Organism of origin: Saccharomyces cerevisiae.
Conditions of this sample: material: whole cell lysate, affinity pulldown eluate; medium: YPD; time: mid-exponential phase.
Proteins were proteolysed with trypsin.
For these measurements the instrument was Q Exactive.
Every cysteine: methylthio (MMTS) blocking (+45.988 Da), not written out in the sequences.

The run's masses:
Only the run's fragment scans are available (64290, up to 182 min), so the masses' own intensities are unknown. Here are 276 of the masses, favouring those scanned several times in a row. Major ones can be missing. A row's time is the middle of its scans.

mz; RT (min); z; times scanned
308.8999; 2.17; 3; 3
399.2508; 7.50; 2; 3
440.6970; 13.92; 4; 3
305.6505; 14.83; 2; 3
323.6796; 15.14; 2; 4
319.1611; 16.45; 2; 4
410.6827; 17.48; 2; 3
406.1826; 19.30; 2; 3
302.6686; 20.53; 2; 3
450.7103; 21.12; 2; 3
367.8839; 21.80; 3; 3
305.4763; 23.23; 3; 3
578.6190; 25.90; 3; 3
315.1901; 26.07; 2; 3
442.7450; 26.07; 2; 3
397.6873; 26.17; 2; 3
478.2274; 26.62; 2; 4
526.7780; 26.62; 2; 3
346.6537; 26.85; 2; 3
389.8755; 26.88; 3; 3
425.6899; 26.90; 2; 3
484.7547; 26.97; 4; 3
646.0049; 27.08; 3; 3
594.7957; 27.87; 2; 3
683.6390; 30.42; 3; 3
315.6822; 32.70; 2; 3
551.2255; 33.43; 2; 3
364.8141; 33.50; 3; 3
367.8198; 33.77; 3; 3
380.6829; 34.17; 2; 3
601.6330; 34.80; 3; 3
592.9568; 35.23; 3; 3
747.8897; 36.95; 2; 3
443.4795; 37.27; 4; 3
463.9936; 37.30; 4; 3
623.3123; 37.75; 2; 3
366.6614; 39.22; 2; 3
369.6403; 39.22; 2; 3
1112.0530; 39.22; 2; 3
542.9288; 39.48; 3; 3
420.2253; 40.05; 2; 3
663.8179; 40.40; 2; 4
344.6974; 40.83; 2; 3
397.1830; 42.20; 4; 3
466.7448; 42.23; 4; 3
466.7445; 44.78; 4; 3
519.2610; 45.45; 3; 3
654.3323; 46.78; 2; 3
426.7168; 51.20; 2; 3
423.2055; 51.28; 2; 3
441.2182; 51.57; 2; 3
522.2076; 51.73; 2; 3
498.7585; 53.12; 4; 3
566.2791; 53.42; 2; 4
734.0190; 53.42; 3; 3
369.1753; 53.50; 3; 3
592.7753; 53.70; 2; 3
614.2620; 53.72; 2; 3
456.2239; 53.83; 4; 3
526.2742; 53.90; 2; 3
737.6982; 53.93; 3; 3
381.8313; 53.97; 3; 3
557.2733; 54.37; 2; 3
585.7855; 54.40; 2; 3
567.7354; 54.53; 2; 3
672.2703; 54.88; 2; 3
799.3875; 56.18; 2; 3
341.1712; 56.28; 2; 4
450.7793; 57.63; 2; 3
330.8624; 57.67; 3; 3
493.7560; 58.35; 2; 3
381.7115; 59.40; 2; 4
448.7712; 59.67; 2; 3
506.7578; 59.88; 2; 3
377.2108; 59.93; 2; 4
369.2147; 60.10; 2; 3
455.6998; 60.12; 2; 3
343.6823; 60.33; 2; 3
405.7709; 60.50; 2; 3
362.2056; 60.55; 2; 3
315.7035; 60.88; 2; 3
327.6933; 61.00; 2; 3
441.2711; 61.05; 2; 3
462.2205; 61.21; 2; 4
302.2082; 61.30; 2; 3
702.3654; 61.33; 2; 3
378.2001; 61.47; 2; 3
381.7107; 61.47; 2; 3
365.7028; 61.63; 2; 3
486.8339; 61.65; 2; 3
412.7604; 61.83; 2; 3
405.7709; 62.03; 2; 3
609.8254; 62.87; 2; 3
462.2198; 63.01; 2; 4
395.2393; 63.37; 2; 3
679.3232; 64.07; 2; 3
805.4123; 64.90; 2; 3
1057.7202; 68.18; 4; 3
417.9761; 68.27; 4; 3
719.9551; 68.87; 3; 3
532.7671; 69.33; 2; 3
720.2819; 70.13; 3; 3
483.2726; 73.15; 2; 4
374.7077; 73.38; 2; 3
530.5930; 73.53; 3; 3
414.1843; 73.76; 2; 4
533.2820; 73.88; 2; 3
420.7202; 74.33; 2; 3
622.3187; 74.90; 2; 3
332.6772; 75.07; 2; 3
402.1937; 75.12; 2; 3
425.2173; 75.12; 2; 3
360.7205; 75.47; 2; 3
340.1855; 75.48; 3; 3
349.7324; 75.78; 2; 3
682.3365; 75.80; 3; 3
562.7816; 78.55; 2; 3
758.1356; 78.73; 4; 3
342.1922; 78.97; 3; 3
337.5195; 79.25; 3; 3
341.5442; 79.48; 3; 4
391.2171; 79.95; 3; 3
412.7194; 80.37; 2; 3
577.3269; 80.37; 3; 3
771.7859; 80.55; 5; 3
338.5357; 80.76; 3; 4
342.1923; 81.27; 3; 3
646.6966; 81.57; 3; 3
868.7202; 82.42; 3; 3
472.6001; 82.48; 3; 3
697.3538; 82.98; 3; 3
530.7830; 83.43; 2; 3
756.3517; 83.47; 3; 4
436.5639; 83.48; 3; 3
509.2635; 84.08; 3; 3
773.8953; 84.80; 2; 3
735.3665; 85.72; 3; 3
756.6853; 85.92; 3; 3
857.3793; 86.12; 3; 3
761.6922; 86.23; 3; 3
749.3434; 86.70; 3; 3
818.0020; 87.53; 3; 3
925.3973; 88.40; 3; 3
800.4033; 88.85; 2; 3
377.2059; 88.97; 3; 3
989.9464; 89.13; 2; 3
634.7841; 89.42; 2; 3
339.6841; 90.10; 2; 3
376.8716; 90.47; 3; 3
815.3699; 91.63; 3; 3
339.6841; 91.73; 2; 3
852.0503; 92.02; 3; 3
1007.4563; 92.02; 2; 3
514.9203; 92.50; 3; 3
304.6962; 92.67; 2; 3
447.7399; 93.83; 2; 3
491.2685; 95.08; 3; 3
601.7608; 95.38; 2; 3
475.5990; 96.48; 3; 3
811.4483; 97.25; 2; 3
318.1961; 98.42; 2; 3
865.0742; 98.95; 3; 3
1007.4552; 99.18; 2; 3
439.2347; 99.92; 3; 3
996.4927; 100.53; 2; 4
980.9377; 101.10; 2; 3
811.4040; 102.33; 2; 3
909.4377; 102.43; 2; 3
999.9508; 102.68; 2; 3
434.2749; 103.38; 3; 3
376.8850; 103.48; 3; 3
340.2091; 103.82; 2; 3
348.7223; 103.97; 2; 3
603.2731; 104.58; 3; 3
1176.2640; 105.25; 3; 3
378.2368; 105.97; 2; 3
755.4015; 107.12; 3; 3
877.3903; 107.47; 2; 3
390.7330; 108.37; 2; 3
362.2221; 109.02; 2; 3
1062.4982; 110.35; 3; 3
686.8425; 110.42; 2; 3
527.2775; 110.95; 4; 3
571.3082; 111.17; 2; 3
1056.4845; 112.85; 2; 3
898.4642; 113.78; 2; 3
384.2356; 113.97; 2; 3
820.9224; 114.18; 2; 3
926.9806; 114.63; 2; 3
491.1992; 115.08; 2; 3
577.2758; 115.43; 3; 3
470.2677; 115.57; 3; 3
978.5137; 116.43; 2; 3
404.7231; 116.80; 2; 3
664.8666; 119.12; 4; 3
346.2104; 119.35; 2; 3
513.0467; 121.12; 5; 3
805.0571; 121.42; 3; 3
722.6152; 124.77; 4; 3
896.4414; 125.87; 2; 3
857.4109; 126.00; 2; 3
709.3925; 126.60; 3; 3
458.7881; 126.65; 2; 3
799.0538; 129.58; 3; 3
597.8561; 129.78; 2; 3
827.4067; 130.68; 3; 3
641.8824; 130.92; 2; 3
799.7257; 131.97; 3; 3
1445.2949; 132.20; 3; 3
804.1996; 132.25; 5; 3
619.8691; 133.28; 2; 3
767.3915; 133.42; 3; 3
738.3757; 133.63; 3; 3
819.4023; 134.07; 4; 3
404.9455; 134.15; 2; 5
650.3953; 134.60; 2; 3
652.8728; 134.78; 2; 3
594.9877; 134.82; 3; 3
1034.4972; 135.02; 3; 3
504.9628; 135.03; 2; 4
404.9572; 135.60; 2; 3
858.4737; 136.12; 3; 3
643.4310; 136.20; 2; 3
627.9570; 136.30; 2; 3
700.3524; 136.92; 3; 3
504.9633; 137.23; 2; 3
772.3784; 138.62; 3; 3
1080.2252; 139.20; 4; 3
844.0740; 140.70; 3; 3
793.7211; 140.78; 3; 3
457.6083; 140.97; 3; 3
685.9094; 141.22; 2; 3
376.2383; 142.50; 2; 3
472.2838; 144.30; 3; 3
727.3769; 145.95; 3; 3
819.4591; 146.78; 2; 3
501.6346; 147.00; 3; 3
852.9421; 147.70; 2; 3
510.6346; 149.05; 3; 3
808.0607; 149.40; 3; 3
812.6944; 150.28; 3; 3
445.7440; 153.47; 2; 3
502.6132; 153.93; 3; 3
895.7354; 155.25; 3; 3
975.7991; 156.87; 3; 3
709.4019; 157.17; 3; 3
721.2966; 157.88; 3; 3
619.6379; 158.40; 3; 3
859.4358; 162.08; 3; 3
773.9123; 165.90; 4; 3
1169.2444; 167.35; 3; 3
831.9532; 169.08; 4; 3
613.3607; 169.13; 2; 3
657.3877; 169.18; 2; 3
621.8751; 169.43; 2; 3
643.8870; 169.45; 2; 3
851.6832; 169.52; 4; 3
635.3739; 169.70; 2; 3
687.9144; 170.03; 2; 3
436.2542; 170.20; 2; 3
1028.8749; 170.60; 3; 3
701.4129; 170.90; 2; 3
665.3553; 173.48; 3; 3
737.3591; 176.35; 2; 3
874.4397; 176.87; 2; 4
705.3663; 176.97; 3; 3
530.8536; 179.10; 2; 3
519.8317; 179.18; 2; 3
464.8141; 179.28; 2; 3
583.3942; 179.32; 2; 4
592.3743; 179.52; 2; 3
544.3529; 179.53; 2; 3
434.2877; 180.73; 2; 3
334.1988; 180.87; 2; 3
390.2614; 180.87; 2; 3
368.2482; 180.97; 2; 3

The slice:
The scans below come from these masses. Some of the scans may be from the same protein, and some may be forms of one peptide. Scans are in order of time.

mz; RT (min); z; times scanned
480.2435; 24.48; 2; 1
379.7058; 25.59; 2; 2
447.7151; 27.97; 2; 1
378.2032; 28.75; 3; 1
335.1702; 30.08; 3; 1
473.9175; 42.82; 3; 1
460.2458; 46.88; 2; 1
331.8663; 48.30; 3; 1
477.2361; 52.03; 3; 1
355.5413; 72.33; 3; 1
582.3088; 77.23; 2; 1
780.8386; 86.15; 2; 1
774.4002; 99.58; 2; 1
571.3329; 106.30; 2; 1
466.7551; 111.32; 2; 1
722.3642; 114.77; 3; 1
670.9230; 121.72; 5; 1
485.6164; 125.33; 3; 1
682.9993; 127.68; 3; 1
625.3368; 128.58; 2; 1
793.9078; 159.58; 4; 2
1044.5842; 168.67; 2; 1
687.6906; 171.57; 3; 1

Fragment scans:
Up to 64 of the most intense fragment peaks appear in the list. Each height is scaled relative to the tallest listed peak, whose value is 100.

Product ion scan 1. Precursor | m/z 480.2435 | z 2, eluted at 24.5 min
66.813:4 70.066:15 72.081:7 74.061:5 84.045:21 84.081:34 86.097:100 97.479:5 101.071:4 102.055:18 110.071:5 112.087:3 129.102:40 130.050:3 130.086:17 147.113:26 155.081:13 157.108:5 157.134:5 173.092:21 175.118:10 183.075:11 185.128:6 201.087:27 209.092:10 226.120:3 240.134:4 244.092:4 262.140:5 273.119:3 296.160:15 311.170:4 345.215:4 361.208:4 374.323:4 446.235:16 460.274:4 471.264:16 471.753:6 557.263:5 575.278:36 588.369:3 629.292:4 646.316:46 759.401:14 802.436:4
Candidate peptides:
  EALAENNAK [99%]
Protein: Assembly chaperone of RPL4 (ACL4, Q03771)
Peak labels:
66.813 4 ?
70.066 15 ?
72.081 7 ?
74.061 5 ?
84.045 21 imm. E-H2O
84.081 34 imm. K-NH3
86.097 100 imm. L/I
97.479 5 ?
101.071 4 ?
102.055 18 a1+
110.071 5 ?
112.087 3 ?
129.102 40 y1-H2O+
130.050 3 ?
130.086 17 y1-NH3+
147.113 26 y1+
155.081 13 ?
157.108 5 ?
157.134 5 int(AL-CO)
173.092 21 a2+
175.118 10 ?
183.075 11 b2-H2O+
185.128 6 int(AL)
201.087 27 b2+
209.092 10 ?
226.120 3 ?
240.134 4 ?
244.092 4 int(EN)
262.140 5 ?
273.119 3 ?
296.160 15 b3-H2O+
311.170 4 ?
345.215 4 ?
361.208 4 ?
374.323 4 ?
446.235 16 y4+
460.274 4 ?
471.264 16 ?
471.753 6 ?
557.263 5 y5-H2O+
575.278 36 y5+
588.369 3 ?
629.292 4 y6-NH3+
646.316 46 y6+
759.401 14 y7+
802.436 4 ?

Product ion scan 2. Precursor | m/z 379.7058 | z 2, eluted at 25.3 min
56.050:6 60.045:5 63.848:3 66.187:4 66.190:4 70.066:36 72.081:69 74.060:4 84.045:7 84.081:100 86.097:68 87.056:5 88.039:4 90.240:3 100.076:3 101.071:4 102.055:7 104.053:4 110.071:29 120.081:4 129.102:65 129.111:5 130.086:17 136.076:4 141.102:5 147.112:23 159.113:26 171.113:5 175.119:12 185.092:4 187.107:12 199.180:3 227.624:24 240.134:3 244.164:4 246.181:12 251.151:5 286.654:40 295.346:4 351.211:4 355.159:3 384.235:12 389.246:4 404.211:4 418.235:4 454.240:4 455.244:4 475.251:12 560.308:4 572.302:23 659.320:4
Candidate peptides:
  VSPADAAK [95%]
Protein: Small ribosomal subunit protein eS26A (RPS26A, P39938)
Peak labels:
56.050 6 ?
60.045 5 imm. S
63.848 3 ?
66.187 4 ?
66.190 4 ?
70.066 36 imm. P
72.081 69 imm. V
74.060 4 ?
84.045 7 ?
84.081 100 imm. K-NH3
86.097 68 ?
87.056 5 ?
88.039 4 imm. D
90.240 3 ?
100.076 3 ?
101.071 4 ?
102.055 7 ?
104.053 4 ?
110.071 29 ?
120.081 4 ?
129.102 65 y1-H2O+
129.111 5 ?
130.086 17 y1-NH3+
136.076 4 ?
141.102 5 ?
147.112 23 y1+
159.113 26 a2+
171.113 5 ?
175.119 12 ?
185.092 4 ?
187.107 12 b2+
199.180 3 ?
227.624 24 ?
240.134 3 ?
244.164 4 ?
246.181 12 ?
251.151 5 ?
286.654 40 y6++
295.346 4 ?
351.211 4 ?
355.159 3 int(PADA)
384.235 12 ?
389.246 4 ?
404.211 4 y4+
418.235 4 ?
454.240 4 ?
455.244 4 ?
475.251 12 y5+
560.308 4 ?
572.302 23 y6+
659.320 4 ?

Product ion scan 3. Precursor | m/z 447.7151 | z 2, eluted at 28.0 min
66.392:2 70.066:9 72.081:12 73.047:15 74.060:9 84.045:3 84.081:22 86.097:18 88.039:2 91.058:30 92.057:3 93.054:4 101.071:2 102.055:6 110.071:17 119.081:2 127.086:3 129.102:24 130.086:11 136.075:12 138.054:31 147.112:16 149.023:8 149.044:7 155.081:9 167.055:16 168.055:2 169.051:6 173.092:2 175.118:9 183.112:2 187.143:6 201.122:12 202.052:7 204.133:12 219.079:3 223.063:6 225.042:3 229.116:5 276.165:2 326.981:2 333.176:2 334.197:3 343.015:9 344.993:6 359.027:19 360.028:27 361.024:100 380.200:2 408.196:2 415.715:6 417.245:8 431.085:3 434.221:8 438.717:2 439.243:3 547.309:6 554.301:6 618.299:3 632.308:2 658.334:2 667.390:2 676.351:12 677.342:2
Candidate peptides:
  AM[Oxidation]ELTEGK [99%]
Protein: Assembly chaperone of RPL4 (ACL4, Q03771)
Peak labels:
66.392 2 ?
70.066 9 ?
72.081 12 ?
73.047 15 ?
74.060 9 imm. T
84.045 3 imm. E-H2O
84.081 22 imm. K-NH3
86.097 18 imm. L/I
88.039 2 ?
91.058 30 ?
92.057 3 ?
93.054 4 ?
101.071 2 ?
102.055 6 imm. E
110.071 17 ?
119.081 2 ?
127.086 3 ?
129.102 24 y1-H2O+
130.086 11 y1-NH3+
136.075 12 ?
138.054 31 ?
147.112 16 y1+
149.023 8 ?
149.044 7 ?
155.081 9 b2-CH4SO+
167.055 16 ?
168.055 2 ?
169.051 6 ?
173.092 2 ?
175.118 9 ?
183.112 2 ?
187.143 6 ?
201.122 12 ?
202.052 7 ?
204.133 12 y2+
219.079 3 b2+
223.063 6 ?
225.042 3 ?
229.116 5 ?
276.165 2 ?
326.981 2 ?
333.176 2 y3+
334.197 3 ?
343.015 9 ?
344.993 6 ?
359.027 19 ?
360.028 27 ?
361.024 100 ?
380.200 2 ?
408.196 2 ?
415.715 6 precursor-CH4SO++
417.245 8 ?
431.085 3 ?
434.221 8 y4+
438.717 2 ?
439.243 3 ?
547.309 6 y5+
554.301 6 ?
618.299 3 ?
632.308 2 ?
658.334 2 y6-H2O+
667.390 2 ?
676.351 12 y6+
677.342 2 ?

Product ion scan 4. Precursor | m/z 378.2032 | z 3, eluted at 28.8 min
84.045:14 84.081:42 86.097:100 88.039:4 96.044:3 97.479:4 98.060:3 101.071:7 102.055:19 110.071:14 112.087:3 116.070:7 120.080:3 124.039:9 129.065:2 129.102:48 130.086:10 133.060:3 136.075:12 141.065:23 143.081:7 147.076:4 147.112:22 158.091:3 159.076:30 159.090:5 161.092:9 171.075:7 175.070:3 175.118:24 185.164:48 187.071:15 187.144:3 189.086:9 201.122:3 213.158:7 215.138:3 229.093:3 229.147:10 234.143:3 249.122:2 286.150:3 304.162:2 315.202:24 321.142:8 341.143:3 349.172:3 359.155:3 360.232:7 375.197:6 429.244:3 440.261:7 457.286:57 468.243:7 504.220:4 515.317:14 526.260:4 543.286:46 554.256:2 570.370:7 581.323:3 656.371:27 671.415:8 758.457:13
Candidate peptides:
  GESTSTIPGKR [99%]
Protein: Mitochondrial distribution and morphology protein 34 (MDM34, P53083)
Peak labels:
84.045 14 imm. E-H2O
84.081 42 imm. K-NH3
86.097 100 imm. L/I
88.039 4 ?
96.044 3 ?
97.479 4 ?
98.060 3 ?
101.071 7 ?
102.055 19 imm. E
110.071 14 ?
112.087 3 imm. R-NH3
116.070 7 ?
120.080 3 ?
124.039 9 ?
129.065 2 ?
129.102 48 ?
130.086 10 ?
133.060 3 ?
136.075 12 ?
141.065 23 ?
143.081 7 ?
147.076 4 ?
147.112 22 ?
158.091 3 y1-NH3+
159.076 30 a2+
159.090 5 ?
161.092 9 ?
171.075 7 ?
175.070 3 ?
175.118 24 y1+
185.164 48 ?
187.071 15 b2+
187.144 3 ?
189.086 9 ?
201.122 3 ?
213.158 7 ?
215.138 3 ?
229.093 3 ?
229.147 10 y4++
234.143 3 ?
249.122 2 ?
286.150 3 ?
304.162 2 ?
315.202 24 ?
321.142 8 ?
341.143 3 ?
349.172 3 ?
359.155 3 ?
360.232 7 y3+
375.197 6 ?
429.244 3 ?
440.261 7 y4-NH3+
457.286 57 y4+
468.243 7 ?
504.220 4 ?
515.317 14 ?
526.260 4 ?
543.286 46 ?
554.256 2 ?
570.370 7 y5+
581.323 3 ?
656.371 27 ?
671.415 8 y6+
758.457 13 ?
Likely also present: VLNNPAK/2 at m/z 378.22, with y1+ 147.112, b2+ 213.158, y3+ 315.202, y4+ 429.244, y5+ 543.286, y6+ 656.371

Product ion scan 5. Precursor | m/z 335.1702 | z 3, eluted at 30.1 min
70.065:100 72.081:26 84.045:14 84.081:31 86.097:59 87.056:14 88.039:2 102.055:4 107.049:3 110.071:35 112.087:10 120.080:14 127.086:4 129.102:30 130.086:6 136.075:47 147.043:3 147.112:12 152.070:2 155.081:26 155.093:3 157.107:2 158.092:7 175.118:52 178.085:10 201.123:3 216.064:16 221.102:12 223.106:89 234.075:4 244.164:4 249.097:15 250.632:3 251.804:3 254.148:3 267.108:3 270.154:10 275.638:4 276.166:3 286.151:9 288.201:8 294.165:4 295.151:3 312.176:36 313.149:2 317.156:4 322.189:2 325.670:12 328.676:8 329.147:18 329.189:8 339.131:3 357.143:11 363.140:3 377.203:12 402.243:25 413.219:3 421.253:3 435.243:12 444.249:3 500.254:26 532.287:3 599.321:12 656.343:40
Candidate peptides:
  SYPGVSHTR [99%]
Protein: Flavin carrier protein 1 (FLC1, Q08967)
Peak labels:
70.065 100 imm. P
72.081 26 imm. V
84.045 14 ?
84.081 31 ?
86.097 59 ?
87.056 14 ?
88.039 2 ?
102.055 4 ?
107.049 3 ?
110.071 35 imm. H
112.087 10 imm. R-NH3
120.080 14 ?
127.086 4 int(PG-CO)
129.102 30 ?
130.086 6 ?
136.075 47 imm. Y
147.043 3 ?
147.112 12 ?
152.070 2 ?
155.081 26 int(PG)
155.093 3 ?
157.107 2 y1-H2O+
158.092 7 y1-NH3+
175.118 52 y1+
178.085 10 ?
201.123 3 ?
216.064 16 ?
221.102 12 ?
223.106 89 a2+
234.075 4 ?
244.164 4 ?
249.097 15 ?
250.632 3 y4++
251.804 3 y7+++
254.148 3 int(PGV)
267.108 3 ?
270.154 10 ?
275.638 4 ?
276.166 3 y2+
286.151 9 ?
288.201 8 ?
294.165 4 ?
295.151 3 ?
312.176 36 ?
313.149 2 ?
317.156 4 ?
322.189 2 ?
325.670 12 ?
328.676 8 y6++
329.147 18 ?
329.189 8 ?
339.131 3 ?
357.143 11 ?
363.140 3 ?
377.203 12 y7++
402.243 25 ?
413.219 3 y3+
421.253 3 ?
435.243 12 ?
444.249 3 ?
500.254 26 y4+
532.287 3 ?
599.321 12 y5+
656.343 40 y6+

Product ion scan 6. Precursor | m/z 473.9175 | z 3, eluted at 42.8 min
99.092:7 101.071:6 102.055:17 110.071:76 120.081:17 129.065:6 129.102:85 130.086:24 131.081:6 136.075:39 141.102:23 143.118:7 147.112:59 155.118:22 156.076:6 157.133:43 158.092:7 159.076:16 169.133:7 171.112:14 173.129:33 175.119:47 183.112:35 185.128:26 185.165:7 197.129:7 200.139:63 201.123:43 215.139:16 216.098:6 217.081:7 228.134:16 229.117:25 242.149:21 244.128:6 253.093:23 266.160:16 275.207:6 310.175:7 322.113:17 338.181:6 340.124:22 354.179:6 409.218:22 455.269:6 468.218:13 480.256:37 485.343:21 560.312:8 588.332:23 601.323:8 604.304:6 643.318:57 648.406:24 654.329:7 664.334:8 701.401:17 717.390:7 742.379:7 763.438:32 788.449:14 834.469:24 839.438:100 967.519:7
Candidate peptides:
  ISDHKPVYAAYR [99%]
Protein: Polyphosphatidylinositol phosphatase INP52 (INP52, P50942)
Peak labels:
99.092 7 ?
101.071 6 ?
102.055 17 ?
110.071 76 imm. H
120.081 17 ?
129.065 6 ?
129.102 85 ?
130.086 24 ?
131.081 6 ?
136.075 39 imm. Y
141.102 23 ?
143.118 7 ?
147.112 59 ?
155.118 22 ?
156.076 6 ?
157.133 43 ?
158.092 7 y1-NH3+
159.076 16 ?
169.133 7 ?
171.112 14 ?
173.129 33 a2+
175.119 47 y1+
183.112 35 b2-H2O+
185.128 26 ?
185.165 7 ?
197.129 7 ?
200.139 63 ?
201.123 43 b2+
215.139 16 ?
216.098 6 ?
217.081 7 ?
228.134 16 ?
229.117 25 ?
242.149 21 ?
244.128 6 ?
253.093 23 ?
266.160 16 ?
275.207 6 ?
310.175 7 ?
322.113 17 int(SDH-H2O)
338.181 6 y2+
340.124 22 int(SDH)
354.179 6 ?
409.218 22 y3+
455.269 6 ?
468.218 13 int(SDHK)
480.256 37 y4+
485.343 21 ?
560.312 8 ?
588.332 23 ?
601.323 8 ?
604.304 6 ?
643.318 57 y5+
648.406 24 ?
654.329 7 ?
664.334 8 ?
701.401 17 ?
717.390 7 ?
742.379 7 y6+
763.438 32 ?
788.449 14 ?
834.469 24 ?
839.438 100 y7+
967.519 7 ?

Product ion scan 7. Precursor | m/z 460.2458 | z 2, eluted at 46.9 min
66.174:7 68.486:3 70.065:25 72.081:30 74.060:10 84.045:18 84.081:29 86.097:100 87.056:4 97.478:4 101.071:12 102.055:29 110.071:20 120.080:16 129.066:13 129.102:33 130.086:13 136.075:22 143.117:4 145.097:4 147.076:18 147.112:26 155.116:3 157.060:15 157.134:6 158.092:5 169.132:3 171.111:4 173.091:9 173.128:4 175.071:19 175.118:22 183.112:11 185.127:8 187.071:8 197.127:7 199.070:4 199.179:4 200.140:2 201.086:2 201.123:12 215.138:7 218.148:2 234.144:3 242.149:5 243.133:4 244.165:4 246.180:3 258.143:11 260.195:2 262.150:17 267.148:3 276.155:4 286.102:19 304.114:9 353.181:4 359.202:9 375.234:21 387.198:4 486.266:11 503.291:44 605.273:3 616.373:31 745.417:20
Candidate peptides:
  SSEIQLSR [99%]
Protein: Polyphosphatidylinositol phosphatase INP52 (INP52, P50942)
Peak labels:
66.174 7 ?
68.486 3 ?
70.065 25 ?
72.081 30 ?
74.060 10 ?
84.045 18 imm. E-H2O
84.081 29 ?
86.097 100 imm. L/I
87.056 4 ?
97.478 4 ?
101.071 12 imm. Q
102.055 29 imm. E
110.071 20 ?
120.080 16 ?
129.066 13 ?
129.102 33 ?
130.086 13 ?
136.075 22 ?
143.117 4 ?
145.097 4 ?
147.076 18 a2+
147.112 26 ?
155.116 3 ?
157.060 15 b2-H2O+
157.134 6 ?
158.092 5 y1-NH3+
169.132 3 ?
171.111 4 ?
173.091 9 ?
173.128 4 int(LS-CO)
175.071 19 b2+
175.118 22 y1+
183.112 11 int(LS-H2O)
185.127 8 ?
187.071 8 ?
197.127 7 ?
199.070 4 ?
199.179 4 ?
200.140 2 ?
201.086 2 ?
201.123 12 int(LS)
215.138 7 int(EI-CO)
218.148 2 ?
234.144 3 ?
242.149 5 int(IQ)
243.133 4 int(EI)
244.165 4 ?
246.180 3 ?
258.143 11 ?
260.195 2 ?
262.150 17 y2+
267.148 3 ?
276.155 4 ?
286.102 19 b3-H2O+
304.114 9 b3+
353.181 4 ?
359.202 9 ?
375.234 21 y3+
387.198 4 ?
486.266 11 y4-NH3+
503.291 44 y4+
605.273 3 ?
616.373 31 y5+
745.417 20 y6+

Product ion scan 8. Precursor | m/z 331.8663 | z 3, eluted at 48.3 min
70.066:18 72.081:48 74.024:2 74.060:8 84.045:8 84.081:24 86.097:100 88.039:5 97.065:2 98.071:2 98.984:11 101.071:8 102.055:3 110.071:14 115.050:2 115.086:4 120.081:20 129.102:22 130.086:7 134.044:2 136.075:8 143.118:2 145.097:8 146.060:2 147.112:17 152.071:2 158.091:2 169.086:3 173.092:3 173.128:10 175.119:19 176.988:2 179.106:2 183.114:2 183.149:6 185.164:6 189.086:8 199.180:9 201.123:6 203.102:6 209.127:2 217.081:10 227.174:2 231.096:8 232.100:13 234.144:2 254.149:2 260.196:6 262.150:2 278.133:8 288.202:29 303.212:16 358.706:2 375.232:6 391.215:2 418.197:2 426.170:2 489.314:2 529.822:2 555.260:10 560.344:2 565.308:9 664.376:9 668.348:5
Candidate peptides:
  VILLHNER [98%]
Protein: DNA mismatch repair protein PMS1 (PMS1, P14242)
Peak labels:
70.066 18 ?
72.081 48 imm. V
74.024 2 ?
74.060 8 ?
84.045 8 imm. E-H2O
84.081 24 ?
86.097 100 imm. L/I
88.039 5 ?
97.065 2 ?
98.071 2 ?
98.984 11 ?
101.071 8 ?
102.055 3 imm. E
110.071 14 imm. H
115.050 2 ?
115.086 4 ?
120.081 20 ?
129.102 22 ?
130.086 7 ?
134.044 2 ?
136.075 8 ?
143.118 2 ?
145.097 8 ?
146.060 2 ?
147.112 17 ?
152.071 2 ?
158.091 2 y1-NH3+
169.086 3 ?
173.092 3 ?
173.128 10 ?
175.119 19 y1+
176.988 2 ?
179.106 2 ?
183.114 2 ?
183.149 6 ?
185.164 6 a2+
189.086 8 ?
199.180 9 ?
201.123 6 ?
203.102 6 ?
209.127 2 ?
217.081 10 ?
227.174 2 ?
231.096 8 ?
232.100 13 ?
234.144 2 ?
254.149 2 ?
260.196 6 ?
262.150 2 ?
278.133 8 y4++
288.202 29 ?
303.212 16 ?
358.706 2 ?
375.232 6 ?
391.215 2 y6++
418.197 2 y3+
426.170 2 ?
489.314 2 ?
529.822 2 ?
555.260 10 y4+
560.344 2 ?
565.308 9 ?
664.376 9 ?
668.348 5 y5+

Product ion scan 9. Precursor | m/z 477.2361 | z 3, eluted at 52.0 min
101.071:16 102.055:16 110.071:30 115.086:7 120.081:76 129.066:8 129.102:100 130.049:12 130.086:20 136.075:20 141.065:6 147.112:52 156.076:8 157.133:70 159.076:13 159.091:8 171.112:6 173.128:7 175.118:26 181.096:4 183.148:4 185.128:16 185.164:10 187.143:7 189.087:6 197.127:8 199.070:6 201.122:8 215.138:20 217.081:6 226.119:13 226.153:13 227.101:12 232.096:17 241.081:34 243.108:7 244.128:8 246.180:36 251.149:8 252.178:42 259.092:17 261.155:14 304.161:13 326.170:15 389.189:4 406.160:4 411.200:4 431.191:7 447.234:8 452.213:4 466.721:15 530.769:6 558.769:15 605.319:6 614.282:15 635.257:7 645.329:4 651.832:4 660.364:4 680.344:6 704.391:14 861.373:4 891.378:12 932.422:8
Candidate peptides:
  AIEPKDEEAWNK [99%]
Protein: D-amino-acid N-acetyltransferase HPA3 (HPA3, P39979)
Peak labels:
101.071 16 ?
102.055 16 imm. E
110.071 30 ?
115.086 7 ?
120.081 76 ?
129.066 8 ?
129.102 100 y1-H2O+
130.049 12 ?
130.086 20 y1-NH3+
136.075 20 ?
141.065 6 ?
147.112 52 y1+
156.076 8 ?
157.133 70 a2+
159.076 13 ?
159.091 8 imm. W
171.112 6 ?
173.128 7 ?
175.118 26 ?
181.096 4 ?
183.148 4 ?
185.128 16 b2+
185.164 10 ?
187.143 7 ?
189.087 6 ?
197.127 8 ?
199.070 6 ?
201.122 8 ?
215.138 20 ?
217.081 6 ?
226.119 13 ?
226.153 13 ?
227.101 12 ?
232.096 17 ?
241.081 34 ?
243.108 7 ?
244.128 8 y2-NH3+
246.180 36 ?
251.149 8 ?
252.178 42 ?
259.092 17 ?
261.155 14 y2+
304.161 13 ?
326.170 15 ?
389.189 4 ?
406.160 4 ?
411.200 4 ?
431.191 7 ?
447.234 8 y3+
452.213 4 ?
466.721 15 ?
530.769 6 ?
558.769 15 y9++
605.319 6 ?
614.282 15 y10-H2O++
635.257 7 ?
645.329 4 ?
651.832 4 ?
660.364 4 ?
680.344 6 ?
704.391 14 ?
861.373 4 ?
891.378 12 y7+
932.422 8 ?

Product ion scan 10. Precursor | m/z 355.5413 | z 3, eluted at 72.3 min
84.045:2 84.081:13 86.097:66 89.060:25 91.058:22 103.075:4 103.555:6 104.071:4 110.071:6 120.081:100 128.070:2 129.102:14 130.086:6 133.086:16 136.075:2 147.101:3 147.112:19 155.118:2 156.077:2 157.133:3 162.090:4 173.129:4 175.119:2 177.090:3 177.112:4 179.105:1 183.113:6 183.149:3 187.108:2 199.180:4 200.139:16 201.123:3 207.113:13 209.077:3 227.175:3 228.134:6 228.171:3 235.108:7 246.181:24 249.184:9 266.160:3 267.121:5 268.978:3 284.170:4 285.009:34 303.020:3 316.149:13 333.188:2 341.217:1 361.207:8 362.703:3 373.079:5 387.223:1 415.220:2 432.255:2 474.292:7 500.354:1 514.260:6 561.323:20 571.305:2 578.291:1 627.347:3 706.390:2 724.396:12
Candidate peptides:
  INLPLTEHK [99%]
Protein: Mediator of RNA polymerase II transcription subunit 17 (SRB4, P32569)
Peak labels:
84.045 2 imm. E-H2O
84.081 13 imm. K-NH3
86.097 66 imm. L/I
89.060 25 ?
91.058 22 ?
103.075 4 ?
103.555 6 ?
104.071 4 ?
110.071 6 imm. H
120.081 100 ?
128.070 2 ?
129.102 14 y1-H2O+
130.086 6 y1-NH3+
133.086 16 ?
136.075 2 ?
147.101 3 ?
147.112 19 y1+
155.118 2 ?
156.077 2 ?
157.133 3 ?
162.090 4 ?
173.129 4 ?
175.119 2 ?
177.090 3 ?
177.112 4 ?
179.105 1 ?
183.113 6 ?
183.149 3 ?
187.108 2 ?
199.180 4 ?
200.139 16 a2+
201.123 3 ?
207.113 13 y3++
209.077 3 ?
227.175 3 ?
228.134 6 b2+
228.171 3 ?
235.108 7 ?
246.181 24 ?
249.184 9 ?
266.160 3 y2-H2O+
267.121 5 ?
268.978 3 ?
284.170 4 y2+
285.009 34 ?
303.020 3 ?
316.149 13 ?
333.188 2 ?
341.217 1 b3+
361.207 8 ?
362.703 3 y6++
373.079 5 ?
387.223 1 ?
415.220 2 ?
432.255 2 ?
474.292 7 ?
500.354 1 ?
514.260 6 y4+
561.323 20 ?
571.305 2 ?
578.291 1 int(PLTEH)
627.347 3 y5+
706.390 2 y6-H2O+
724.396 12 y6+

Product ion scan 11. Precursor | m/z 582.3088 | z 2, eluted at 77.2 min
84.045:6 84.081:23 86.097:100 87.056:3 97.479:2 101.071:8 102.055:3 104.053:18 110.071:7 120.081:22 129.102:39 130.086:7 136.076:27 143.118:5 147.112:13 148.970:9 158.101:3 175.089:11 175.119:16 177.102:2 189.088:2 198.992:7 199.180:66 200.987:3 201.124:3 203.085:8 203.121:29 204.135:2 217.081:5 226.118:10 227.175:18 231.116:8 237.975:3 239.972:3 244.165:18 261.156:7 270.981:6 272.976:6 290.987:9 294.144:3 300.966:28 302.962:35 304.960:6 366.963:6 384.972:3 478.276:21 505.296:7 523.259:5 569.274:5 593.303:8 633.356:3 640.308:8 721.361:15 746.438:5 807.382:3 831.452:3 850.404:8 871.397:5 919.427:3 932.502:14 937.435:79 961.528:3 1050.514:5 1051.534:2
Candidate peptides:
  LISEQDGVFR [99%]
Protein: Polyphosphatidylinositol phosphatase INP52 (INP52, P50942)
Peak labels:
84.045 6 imm. E-H2O
84.081 23 ?
86.097 100 imm. L/I
87.056 3 ?
97.479 2 ?
101.071 8 imm. Q
102.055 3 imm. E
104.053 18 ?
110.071 7 ?
120.081 22 imm. F
129.102 39 ?
130.086 7 ?
136.076 27 ?
143.118 5 ?
147.112 13 ?
148.970 9 ?
158.101 3 ?
175.089 11 ?
175.119 16 y1+
177.102 2 ?
189.088 2 int(SE-CO)
198.992 7 ?
199.180 66 a2+
200.987 3 ?
201.124 3 int(IS)
203.085 8 ?
203.121 29 ?
204.135 2 ?
217.081 5 int(SE)
226.118 10 ?
227.175 18 b2+
231.116 8 ?
237.975 3 ?
239.972 3 ?
244.165 18 ?
261.156 7 ?
270.981 6 ?
272.976 6 ?
290.987 9 ?
294.144 3 ?
300.966 28 ?
302.962 35 ?
304.960 6 ?
366.963 6 ?
384.972 3 ?
478.276 21 y4+
505.296 7 ?
523.259 5 ?
569.274 5 ?
593.303 8 y5+
633.356 3 ?
640.308 8 ?
721.361 15 y6+
746.438 5 ?
807.382 3 ?
831.452 3 ?
850.404 8 y7+
871.397 5 ?
919.427 3 y8-H2O+
932.502 14 ?
937.435 79 y8+
961.528 3 ?
1050.514 5 y9+
1051.534 2 ?

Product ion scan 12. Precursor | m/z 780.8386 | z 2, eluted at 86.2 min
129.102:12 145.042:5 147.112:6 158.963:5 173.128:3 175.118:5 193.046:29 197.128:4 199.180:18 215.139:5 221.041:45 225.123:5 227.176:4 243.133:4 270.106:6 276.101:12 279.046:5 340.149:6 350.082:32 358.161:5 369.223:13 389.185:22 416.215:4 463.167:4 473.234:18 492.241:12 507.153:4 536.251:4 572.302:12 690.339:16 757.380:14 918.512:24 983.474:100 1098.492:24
Candidate peptides:
  ACELDPEGQVGGPDK [99%]
Protein: Assembly chaperone of RPL4 (ACL4, Q03771)
Peak labels:
129.102 12 y1-H2O+
145.042 5 ?
147.112 6 y1+
158.963 5 ?
173.128 3 ?
175.118 5 ?
193.046 29 a2+
197.128 4 ?
199.180 18 ?
215.139 5 int(EL-CO)
221.041 45 b2+
225.123 5 int(EL-H2O)
227.176 4 ?
243.133 4 int(EL)
270.106 6 int(GPD)
276.101 12 ?
279.046 5 int(CE)
340.149 6 int(ELD-H2O)
350.082 32 b3+
358.161 5 int(ELD)
369.223 13 ?
389.185 22 ?
416.215 4 y4+
463.167 4 b4+
473.234 18 y5+
492.241 12 y10++
507.153 4 int(CELD)
536.251 4 ?
572.302 12 y6+
690.339 16 ?
757.380 14 y8+
918.512 24 ?
983.474 100 y10+
1098.492 24 y11+

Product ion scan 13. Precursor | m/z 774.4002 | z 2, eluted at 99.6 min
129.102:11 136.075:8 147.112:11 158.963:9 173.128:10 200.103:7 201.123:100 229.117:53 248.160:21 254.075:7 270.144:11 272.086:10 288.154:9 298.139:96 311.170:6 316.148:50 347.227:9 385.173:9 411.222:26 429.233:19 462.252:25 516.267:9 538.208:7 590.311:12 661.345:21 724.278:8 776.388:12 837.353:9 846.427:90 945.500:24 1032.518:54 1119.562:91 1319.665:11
Candidate peptides:
  DLSLSSVANAQDVTK [99%]
Protein: Flavin carrier protein 1 (FLC1, Q08967)
Peak labels:
129.102 11 y1-H2O+
136.075 8 ?
147.112 11 y1+
158.963 9 ?
173.128 10 ?
200.103 7 int(AQ)
201.123 100 a2+
229.117 53 b2+
248.160 21 y2+
254.075 7 ?
270.144 11 ?
272.086 10 ?
288.154 9 a3+
298.139 96 b3-H2O+
311.170 6 ?
316.148 50 b3+
347.227 9 y3+
385.173 9 ?
411.222 26 b4-H2O+
429.233 19 b4+
462.252 25 y4+
516.267 9 b5+
538.208 7 ?
590.311 12 y5+
661.345 21 y6+
724.278 8 ?
776.388 12 ?
837.353 9 ?
846.427 90 y8+
945.500 24 y9+
1032.518 54 y10+
1119.562 91 y11+
1319.665 11 y13+

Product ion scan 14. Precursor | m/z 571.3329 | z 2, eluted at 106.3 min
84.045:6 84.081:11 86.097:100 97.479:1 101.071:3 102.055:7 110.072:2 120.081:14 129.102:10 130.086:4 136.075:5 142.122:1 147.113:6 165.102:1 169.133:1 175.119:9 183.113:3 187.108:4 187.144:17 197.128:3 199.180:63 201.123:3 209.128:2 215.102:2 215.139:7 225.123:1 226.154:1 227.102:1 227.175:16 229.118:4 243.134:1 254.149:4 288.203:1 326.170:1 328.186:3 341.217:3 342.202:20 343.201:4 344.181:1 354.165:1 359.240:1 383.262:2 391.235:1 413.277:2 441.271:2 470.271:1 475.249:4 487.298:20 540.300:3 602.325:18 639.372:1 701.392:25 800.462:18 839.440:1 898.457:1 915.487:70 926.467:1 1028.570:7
Candidate peptides:
  IIDVVDQALR [99%]
Protein: Cargo-transport protein YPP1 (YPP1, P46951)
Peak labels:
84.045 6 imm. Q-NH3
84.081 11 ?
86.097 100 imm. L/I
97.479 1 ?
101.071 3 imm. Q
102.055 7 ?
110.072 2 ?
120.081 14 ?
129.102 10 ?
130.086 4 ?
136.075 5 ?
142.122 1 ?
147.113 6 ?
165.102 1 ?
169.133 1 ?
175.119 9 y1+
183.113 3 ?
187.108 4 int(DV-CO)
187.144 17 ?
197.128 3 ?
199.180 63 a2+
201.123 3 int(ID-CO)
209.128 2 ?
215.102 2 int(DV)
215.139 7 ?
225.123 1 ?
226.154 1 ?
227.102 1 ?
227.175 16 b2+
229.118 4 int(ID)
243.134 1 ?
254.149 4 ?
288.203 1 y2+
326.170 1 ?
328.186 3 int(IDV)
341.217 3 ?
342.202 20 b3+
343.201 4 ?
344.181 1 ?
354.165 1 ?
359.240 1 y3+
383.262 2 ?
391.235 1 ?
413.277 2 a4+
441.271 2 b4+
470.271 1 y4-NH3+
475.249 4 ?
487.298 20 y4+
540.300 3 ?
602.325 18 y5+
639.372 1 ?
701.392 25 y6+
800.462 18 y7+
839.440 1 ?
898.457 1 y8-NH3+
915.487 70 y8+
926.467 1 ?
1028.570 7 y9+

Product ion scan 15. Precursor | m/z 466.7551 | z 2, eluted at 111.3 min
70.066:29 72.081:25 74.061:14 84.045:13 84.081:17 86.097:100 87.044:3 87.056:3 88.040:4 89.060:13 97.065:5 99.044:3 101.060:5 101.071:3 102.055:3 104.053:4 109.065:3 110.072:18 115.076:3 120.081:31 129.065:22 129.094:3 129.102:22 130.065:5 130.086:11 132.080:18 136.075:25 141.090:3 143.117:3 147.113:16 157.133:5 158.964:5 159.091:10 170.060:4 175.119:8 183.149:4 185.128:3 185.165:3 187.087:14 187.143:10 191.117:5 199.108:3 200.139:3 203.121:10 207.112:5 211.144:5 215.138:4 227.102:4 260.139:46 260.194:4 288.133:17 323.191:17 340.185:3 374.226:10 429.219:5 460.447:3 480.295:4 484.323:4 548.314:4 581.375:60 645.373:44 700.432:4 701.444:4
Candidate peptides:
  TWPLM[Oxidation]LR [85%]
Protein: Dolichyl-phosphate-mannose--protein mannosyltransferase 5 (PMT5, P52867)
Peak labels:
70.066 29 imm. P
72.081 25 ?
74.061 14 a1+
84.045 13 ?
84.081 17 ?
86.097 100 imm. L/I
87.044 3 ?
87.056 3 ?
88.040 4 ?
89.060 13 ?
97.065 5 ?
99.044 3 ?
101.060 5 ?
101.071 3 ?
102.055 3 ?
104.053 4 imm. M
109.065 3 ?
110.072 18 ?
115.076 3 ?
120.081 31 ?
129.065 22 ?
129.094 3 ?
129.102 22 ?
130.065 5 ?
130.086 11 ?
132.080 18 ?
136.075 25 ?
141.090 3 ?
143.117 3 ?
147.113 16 ?
157.133 5 ?
158.964 5 ?
159.091 10 imm. W
170.060 4 ?
175.119 8 y1+
183.149 4 ?
185.128 3 ?
185.165 3 ?
187.087 14 ?
187.143 10 ?
191.117 5 ?
199.108 3 ?
200.139 3 ?
203.121 10 ?
207.112 5 ?
211.144 5 ?
215.138 4 ?
227.102 4 ?
260.139 46 a2+
260.194 4 ?
288.133 17 b2+
323.191 17 y5++
340.185 3 ?
374.226 10 ?
429.219 5 ?
460.447 3 ?
480.295 4 ?
484.323 4 y4-CH4SO+
548.314 4 y4+
581.375 60 y5-CH4SO+
645.373 44 y5+
700.432 4 ?
701.444 4 ?

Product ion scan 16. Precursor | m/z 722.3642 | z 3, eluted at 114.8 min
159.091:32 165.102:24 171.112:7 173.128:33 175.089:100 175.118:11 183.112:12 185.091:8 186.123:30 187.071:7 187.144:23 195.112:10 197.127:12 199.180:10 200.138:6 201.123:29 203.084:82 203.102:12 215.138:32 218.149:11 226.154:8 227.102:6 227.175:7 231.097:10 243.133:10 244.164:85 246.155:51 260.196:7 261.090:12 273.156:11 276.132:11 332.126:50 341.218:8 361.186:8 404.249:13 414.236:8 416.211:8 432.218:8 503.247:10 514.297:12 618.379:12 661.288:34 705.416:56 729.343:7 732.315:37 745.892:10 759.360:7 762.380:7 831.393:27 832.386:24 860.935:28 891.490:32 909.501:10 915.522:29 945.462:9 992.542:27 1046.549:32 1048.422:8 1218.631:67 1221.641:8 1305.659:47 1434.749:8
Candidate peptides:
  AMELTEGKSPETWSTLGSIK [99%]
Protein: Assembly chaperone of RPL4 (ACL4, Q03771)
Peak labels:
159.091 32 imm. W
165.102 24 ?
171.112 7 int(LG)
173.128 33 int(SI-CO)
175.089 100 a2+
175.118 11 ?
183.112 12 int(SI-H2O)
185.091 8 int(SP)
186.123 30 int(GK)
187.071 7 int(EG)
187.144 23 int(LT-CO)
195.112 10 ?
197.127 12 int(LT-H2O)
199.180 10 ?
200.138 6 ?
201.123 29 int(SI)
203.084 82 b2+
203.102 12 int(TE-CO)
215.138 32 int(LT)
218.149 11 ?
226.154 8 ?
227.102 6 int(PE)
227.175 7 ?
231.097 10 int(TE)
243.133 10 int(EL)
244.164 85 ?
246.155 51 ?
260.196 7 y2+
261.090 12 int(ME)
273.156 11 int(GKS)
276.132 11 ?
332.126 50 b3+
341.218 8 ?
361.186 8 ?
404.249 13 y4+
414.236 8 ?
416.211 8 int(TEGK)
432.218 8 ?
503.247 10 ?
514.297 12 ?
618.379 12 y6+
661.288 34 ?
705.416 56 y7+
729.343 7 ?
732.315 37 b7+
745.892 10 y14++
759.360 7 ?
762.380 7 ?
831.393 27 ?
832.386 24 ?
860.935 28 y16++
891.490 32 y8+
909.501 10 ?
915.522 29 ?
945.462 9 ?
992.542 27 y9+
1046.549 32 ?
1048.422 8 ?
1218.631 67 y11+
1221.641 8 ?
1305.659 47 y12+
1434.749 8 ?

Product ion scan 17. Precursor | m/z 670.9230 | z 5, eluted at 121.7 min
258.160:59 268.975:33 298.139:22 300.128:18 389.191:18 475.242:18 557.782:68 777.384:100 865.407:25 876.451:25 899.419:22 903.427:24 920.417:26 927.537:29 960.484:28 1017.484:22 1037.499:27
Candidate peptides: no confident match

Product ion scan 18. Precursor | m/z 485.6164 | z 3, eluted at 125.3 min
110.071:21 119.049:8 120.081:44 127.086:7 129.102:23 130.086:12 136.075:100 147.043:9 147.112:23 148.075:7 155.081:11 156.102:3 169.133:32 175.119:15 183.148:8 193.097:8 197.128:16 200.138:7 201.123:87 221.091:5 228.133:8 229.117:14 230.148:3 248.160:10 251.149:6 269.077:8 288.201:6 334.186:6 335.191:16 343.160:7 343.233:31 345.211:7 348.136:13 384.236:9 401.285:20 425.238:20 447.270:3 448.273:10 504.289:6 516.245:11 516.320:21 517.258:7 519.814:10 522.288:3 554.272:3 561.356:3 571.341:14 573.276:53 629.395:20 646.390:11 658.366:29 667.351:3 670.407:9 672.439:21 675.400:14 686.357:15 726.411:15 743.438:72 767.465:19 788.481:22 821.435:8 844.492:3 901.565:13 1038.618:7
Candidate peptides:
  YGPVHIINLLSTK [99%]
Protein: Polyphosphatidylinositol phosphatase INP52 (INP52, P50942)
Peak labels:
110.071 21 imm. H
119.049 8 ?
120.081 44 ?
127.086 7 ?
129.102 23 y1-H2O+
130.086 12 y1-NH3+
136.075 100 imm. Y
147.043 9 ?
147.112 23 y1+
148.075 7 ?
155.081 11 ?
156.102 3 ?
169.133 32 ?
175.119 15 ?
183.148 8 ?
193.097 8 a2+
197.128 16 ?
200.138 7 ?
201.123 87 ?
221.091 5 b2+
228.133 8 ?
229.117 14 ?
230.148 3 y2-H2O+
248.160 10 y2+
251.149 6 ?
269.077 8 ?
288.201 6 ?
334.186 6 b6++
335.191 16 y3+
343.160 7 ?
343.233 31 ?
345.211 7 ?
348.136 13 ?
384.236 9 ?
401.285 20 ?
425.238 20 ?
447.270 3 int(PVHI)
448.273 10 y4+
504.289 6 b9++
516.245 11 ?
516.320 21 ?
517.258 7 ?
519.814 10 y9++
522.288 3 ?
554.272 3 b5+
561.356 3 y5+
571.341 14 ?
573.276 53 ?
629.395 20 ?
646.390 11 y12++
658.366 29 y6-NH3+
667.351 3 b6+
670.407 9 ?
672.439 21 ?
675.400 14 y6+
686.357 15 ?
726.411 15 ?
743.438 72 ?
767.465 19 ?
788.481 22 y7+
821.435 8 ?
844.492 3 ?
901.565 13 y8+
1038.618 7 y9+
Likely also present: RFPDGIPVLDPVK/3 at m/z 484.95, with y3+ 343.233, y5+ 571.341, b5+ 573.276, y6+ 670.407, b6+ 686.357, y7+ 767.465

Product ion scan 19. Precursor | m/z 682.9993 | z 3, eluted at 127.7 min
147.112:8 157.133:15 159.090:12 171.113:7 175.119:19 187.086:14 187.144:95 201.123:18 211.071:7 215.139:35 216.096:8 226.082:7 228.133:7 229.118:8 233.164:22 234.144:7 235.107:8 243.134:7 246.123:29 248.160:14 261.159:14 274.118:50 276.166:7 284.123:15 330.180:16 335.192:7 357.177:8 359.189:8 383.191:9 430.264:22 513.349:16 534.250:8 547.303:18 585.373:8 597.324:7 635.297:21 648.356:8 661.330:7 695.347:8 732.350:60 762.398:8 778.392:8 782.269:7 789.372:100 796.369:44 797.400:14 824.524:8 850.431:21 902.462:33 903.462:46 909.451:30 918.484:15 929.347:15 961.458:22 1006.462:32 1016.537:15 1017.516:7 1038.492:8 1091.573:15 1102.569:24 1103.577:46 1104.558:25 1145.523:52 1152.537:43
Candidate peptides:
  KGTNFFTFSDLGPTEETR [90%]
Protein: Heme-binding protein HMX1 (HMX1, P32339)
Peak labels:
147.112 8 ?
157.133 15 ?
159.090 12 ?
171.113 7 ?
175.119 19 y1+
187.086 14 ?
187.144 95 ?
201.123 18 ?
211.071 7 ?
215.139 35 ?
216.096 8 ?
226.082 7 ?
228.133 7 ?
229.118 8 ?
233.164 22 ?
234.144 7 ?
235.107 8 ?
243.134 7 ?
246.123 29 ?
248.160 14 ?
261.159 14 ?
274.118 50 ?
276.166 7 y2+
284.123 15 ?
330.180 16 ?
335.192 7 ?
357.177 8 ?
359.189 8 ?
383.191 9 int(DLGP)
430.264 22 ?
513.349 16 ?
534.250 8 y4+
547.303 18 ?
585.373 8 ?
597.324 7 ?
635.297 21 y5+
648.356 8 ?
661.330 7 ?
695.347 8 b6+
732.350 60 y6+
762.398 8 ?
778.392 8 b7-H2O+
782.269 7 ?
789.372 100 y7+
796.369 44 ?
797.400 14 ?
824.524 8 ?
850.431 21 ?
902.462 33 y8+
903.462 46 ?
909.451 30 ?
918.484 15 ?
929.347 15 ?
961.458 22 ?
1006.462 32 ?
1016.537 15 ?
1017.516 7 ?
1038.492 8 ?
1091.573 15 ?
1102.569 24 ?
1103.577 46 ?
1104.558 25 ?
1145.523 52 b10+
1152.537 43 ?

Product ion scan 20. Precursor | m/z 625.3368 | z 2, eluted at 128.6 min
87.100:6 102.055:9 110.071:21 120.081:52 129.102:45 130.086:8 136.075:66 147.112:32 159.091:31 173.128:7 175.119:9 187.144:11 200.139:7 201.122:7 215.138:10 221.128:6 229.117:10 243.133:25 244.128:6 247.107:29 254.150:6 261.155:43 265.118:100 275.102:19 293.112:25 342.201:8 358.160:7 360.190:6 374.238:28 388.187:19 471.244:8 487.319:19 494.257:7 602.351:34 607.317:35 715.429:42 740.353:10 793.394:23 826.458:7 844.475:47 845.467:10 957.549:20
Candidate peptides:
  EYIELDILNK [99%]
Protein: Mediator of RNA polymerase II transcription subunit 17 (SRB4, P32569)
Peak labels:
87.100 6 ?
102.055 9 a1+
110.071 21 ?
120.081 52 ?
129.102 45 y1-H2O+
130.086 8 y1-NH3+
136.075 66 imm. Y
147.112 32 y1+
159.091 31 ?
173.128 7 ?
175.119 9 ?
187.144 11 ?
200.139 7 ?
201.122 7 int(LD-CO)
215.138 10 int(IE-CO)
221.128 6 ?
229.117 10 int(LD)
243.133 25 int(IE)
244.128 6 y2-NH3+
247.107 29 ?
254.150 6 ?
261.155 43 y2+
265.118 100 a2+
275.102 19 b2-H2O+
293.112 25 b2+
342.201 8 int(LDI)
358.160 7 int(ELD)
360.190 6 ?
374.238 28 y3+
388.187 19 b3-H2O+
471.244 8 int(IELD)
487.319 19 y4+
494.257 7 ?
602.351 34 y5+
607.317 35 ?
715.429 42 y6+
740.353 10 ?
793.394 23 ?
826.458 7 y7-H2O+
844.475 47 y7+
845.467 10 ?
957.549 20 y8+

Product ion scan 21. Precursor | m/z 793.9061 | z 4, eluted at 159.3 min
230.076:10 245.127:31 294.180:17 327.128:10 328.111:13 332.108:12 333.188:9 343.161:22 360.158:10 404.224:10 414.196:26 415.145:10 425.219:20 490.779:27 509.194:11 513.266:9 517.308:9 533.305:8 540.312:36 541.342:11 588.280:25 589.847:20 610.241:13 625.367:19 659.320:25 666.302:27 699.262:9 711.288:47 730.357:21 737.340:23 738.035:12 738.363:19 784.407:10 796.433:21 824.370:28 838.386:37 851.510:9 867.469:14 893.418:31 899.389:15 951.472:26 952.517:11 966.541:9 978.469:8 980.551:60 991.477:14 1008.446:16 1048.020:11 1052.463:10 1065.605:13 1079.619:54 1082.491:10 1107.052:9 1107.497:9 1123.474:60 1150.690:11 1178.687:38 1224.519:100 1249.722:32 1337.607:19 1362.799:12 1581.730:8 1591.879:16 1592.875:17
Candidate peptides: not identified

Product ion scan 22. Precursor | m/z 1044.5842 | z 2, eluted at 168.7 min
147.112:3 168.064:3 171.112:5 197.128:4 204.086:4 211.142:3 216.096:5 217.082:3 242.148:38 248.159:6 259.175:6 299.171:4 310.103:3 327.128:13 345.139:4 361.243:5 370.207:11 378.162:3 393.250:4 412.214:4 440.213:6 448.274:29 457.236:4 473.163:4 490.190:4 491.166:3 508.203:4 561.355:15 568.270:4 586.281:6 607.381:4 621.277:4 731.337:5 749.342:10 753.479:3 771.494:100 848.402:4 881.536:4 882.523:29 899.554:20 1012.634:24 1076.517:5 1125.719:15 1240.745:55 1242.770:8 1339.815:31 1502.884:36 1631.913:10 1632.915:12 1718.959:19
Candidate peptides:
  AGLQSEYVDLLQPLLSLTK [99%]
Protein: Assembly chaperone of RPL4 (ACL4, Q03771)
Peak labels:
147.112 3 y1+
168.064 3 ?
171.112 5 int(GL)
197.128 4 ?
204.086 4 ?
211.142 3 int(PL)
216.096 5 int(QS)
217.082 3 int(SE)
242.148 38 b3+
248.159 6 y2+
259.175 6 ?
299.171 4 int(GLQ)
310.103 3 ?
327.128 13 int(QSE-H2O)
345.139 4 int(QSE)
361.243 5 y3+
370.207 11 b4+
378.162 3 int(YVD)
393.250 4 ?
412.214 4 ?
440.213 6 b5-NH3+
448.274 29 y4+
457.236 4 b5+
473.163 4 ?
490.190 4 ?
491.166 3 ?
508.203 4 int(QSEY)
561.355 15 y5+
568.270 4 b6-H2O+
586.281 6 b6+
607.381 4 ?
621.277 4 ?
731.337 5 b7-H2O+
749.342 10 b7+
753.479 3 y7-H2O+
771.494 100 y7+
848.402 4 b8+
881.536 4 y8-H2O+
882.523 29 y8-NH3+
899.554 20 y8+
1012.634 24 y9+
1076.517 5 b10+
1125.719 15 y10+
1240.745 55 y11+
1242.770 8 ?
1339.815 31 y12+
1502.884 36 y13+
1631.913 10 y14+
1632.915 12 y14+ isotope
1718.959 19 y15+

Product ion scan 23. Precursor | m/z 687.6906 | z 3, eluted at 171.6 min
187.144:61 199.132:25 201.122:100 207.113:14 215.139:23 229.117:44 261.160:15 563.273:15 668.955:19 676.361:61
Candidate peptides:
  DIISFIDAYSFILQNSSK [60%]
Protein: Cargo-transport protein YPP1 (YPP1, P46951), if the peptide is right
Peak labels:
187.144 61 ?
199.132 25 ?
201.122 100 a2+
207.113 14 ?
215.139 23 ?
229.117 44 b2+
261.160 15 int(FI)
563.273 15 y5+
668.955 19 ?
676.361 61 y6+

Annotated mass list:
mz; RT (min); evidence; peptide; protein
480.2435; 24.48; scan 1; EALAENNAK; ACL4
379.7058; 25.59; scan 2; VSPADAAK; RPS26A
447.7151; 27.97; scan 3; AM[Oxidation]ELTEGK; ACL4
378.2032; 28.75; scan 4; GESTSTIPGKR; MDM34
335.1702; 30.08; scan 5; SYPGVSHTR; FLC1
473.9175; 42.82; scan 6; ISDHKPVYAAYR; INP52
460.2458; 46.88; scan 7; SSEIQLSR; INP52
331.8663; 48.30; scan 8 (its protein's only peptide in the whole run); VILLHNER; PMS1 (rests on one peptide)
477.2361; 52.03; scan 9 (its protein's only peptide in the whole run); AIEPKDEEAWNK; HPA3 (rests on one peptide)
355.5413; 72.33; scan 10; INLPLTEHK; SRB4
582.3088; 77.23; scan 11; LISEQDGVFR; INP52
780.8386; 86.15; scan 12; ACELDPEGQVGGPDK; ACL4
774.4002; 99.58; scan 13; DLSLSSVANAQDVTK; FLC1
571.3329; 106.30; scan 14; IIDVVDQALR; YPP1
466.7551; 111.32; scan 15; TWPLM[Oxidation]LR; PMT5
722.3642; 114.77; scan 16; AMELTEGKSPETWSTLGSIK; ACL4
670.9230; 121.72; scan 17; unassigned; -
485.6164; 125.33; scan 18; YGPVHIINLLSTK; INP52
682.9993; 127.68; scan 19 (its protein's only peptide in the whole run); KGTNFFTFSDLGPTEETR; HMX1 (rests on one peptide)
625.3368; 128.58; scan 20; EYIELDILNK; SRB4
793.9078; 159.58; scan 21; unassigned; -
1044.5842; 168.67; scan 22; AGLQSEYVDLLQPLLSLTK; ACL4
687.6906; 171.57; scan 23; DIISFIDAYSFILQNSSK (uncertain); YPP1, if the peptide is right

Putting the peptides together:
- Scans 1, 3, 12, 16 and 22: 5 peptides of Assembly chaperone of RPL4 (ACL4, Q03771). These scans cover residues 13-21, 68-82, 154-173 and 214-232 of its 387 residues.
- Scans 5 and 13: 2 peptides of Flavin carrier protein 1 (FLC1, Q08967). These scans cover residues 719-727 and 769-783 of its 793 residues.
- Scans 6, 7, 11 and 18: 4 peptides of Polyphosphatidylinositol phosphatase INP52 (INP52, P50942). These scans cover residues 351-371, 434-443 and 871-882 of its 1183 residues.
- Scans 10 and 20: 2 peptides of Mediator of RNA polymerase II transcription subunit 17 (SRB4, P32569). These scans cover residues 268-277 and 619-627 of its 687 residues.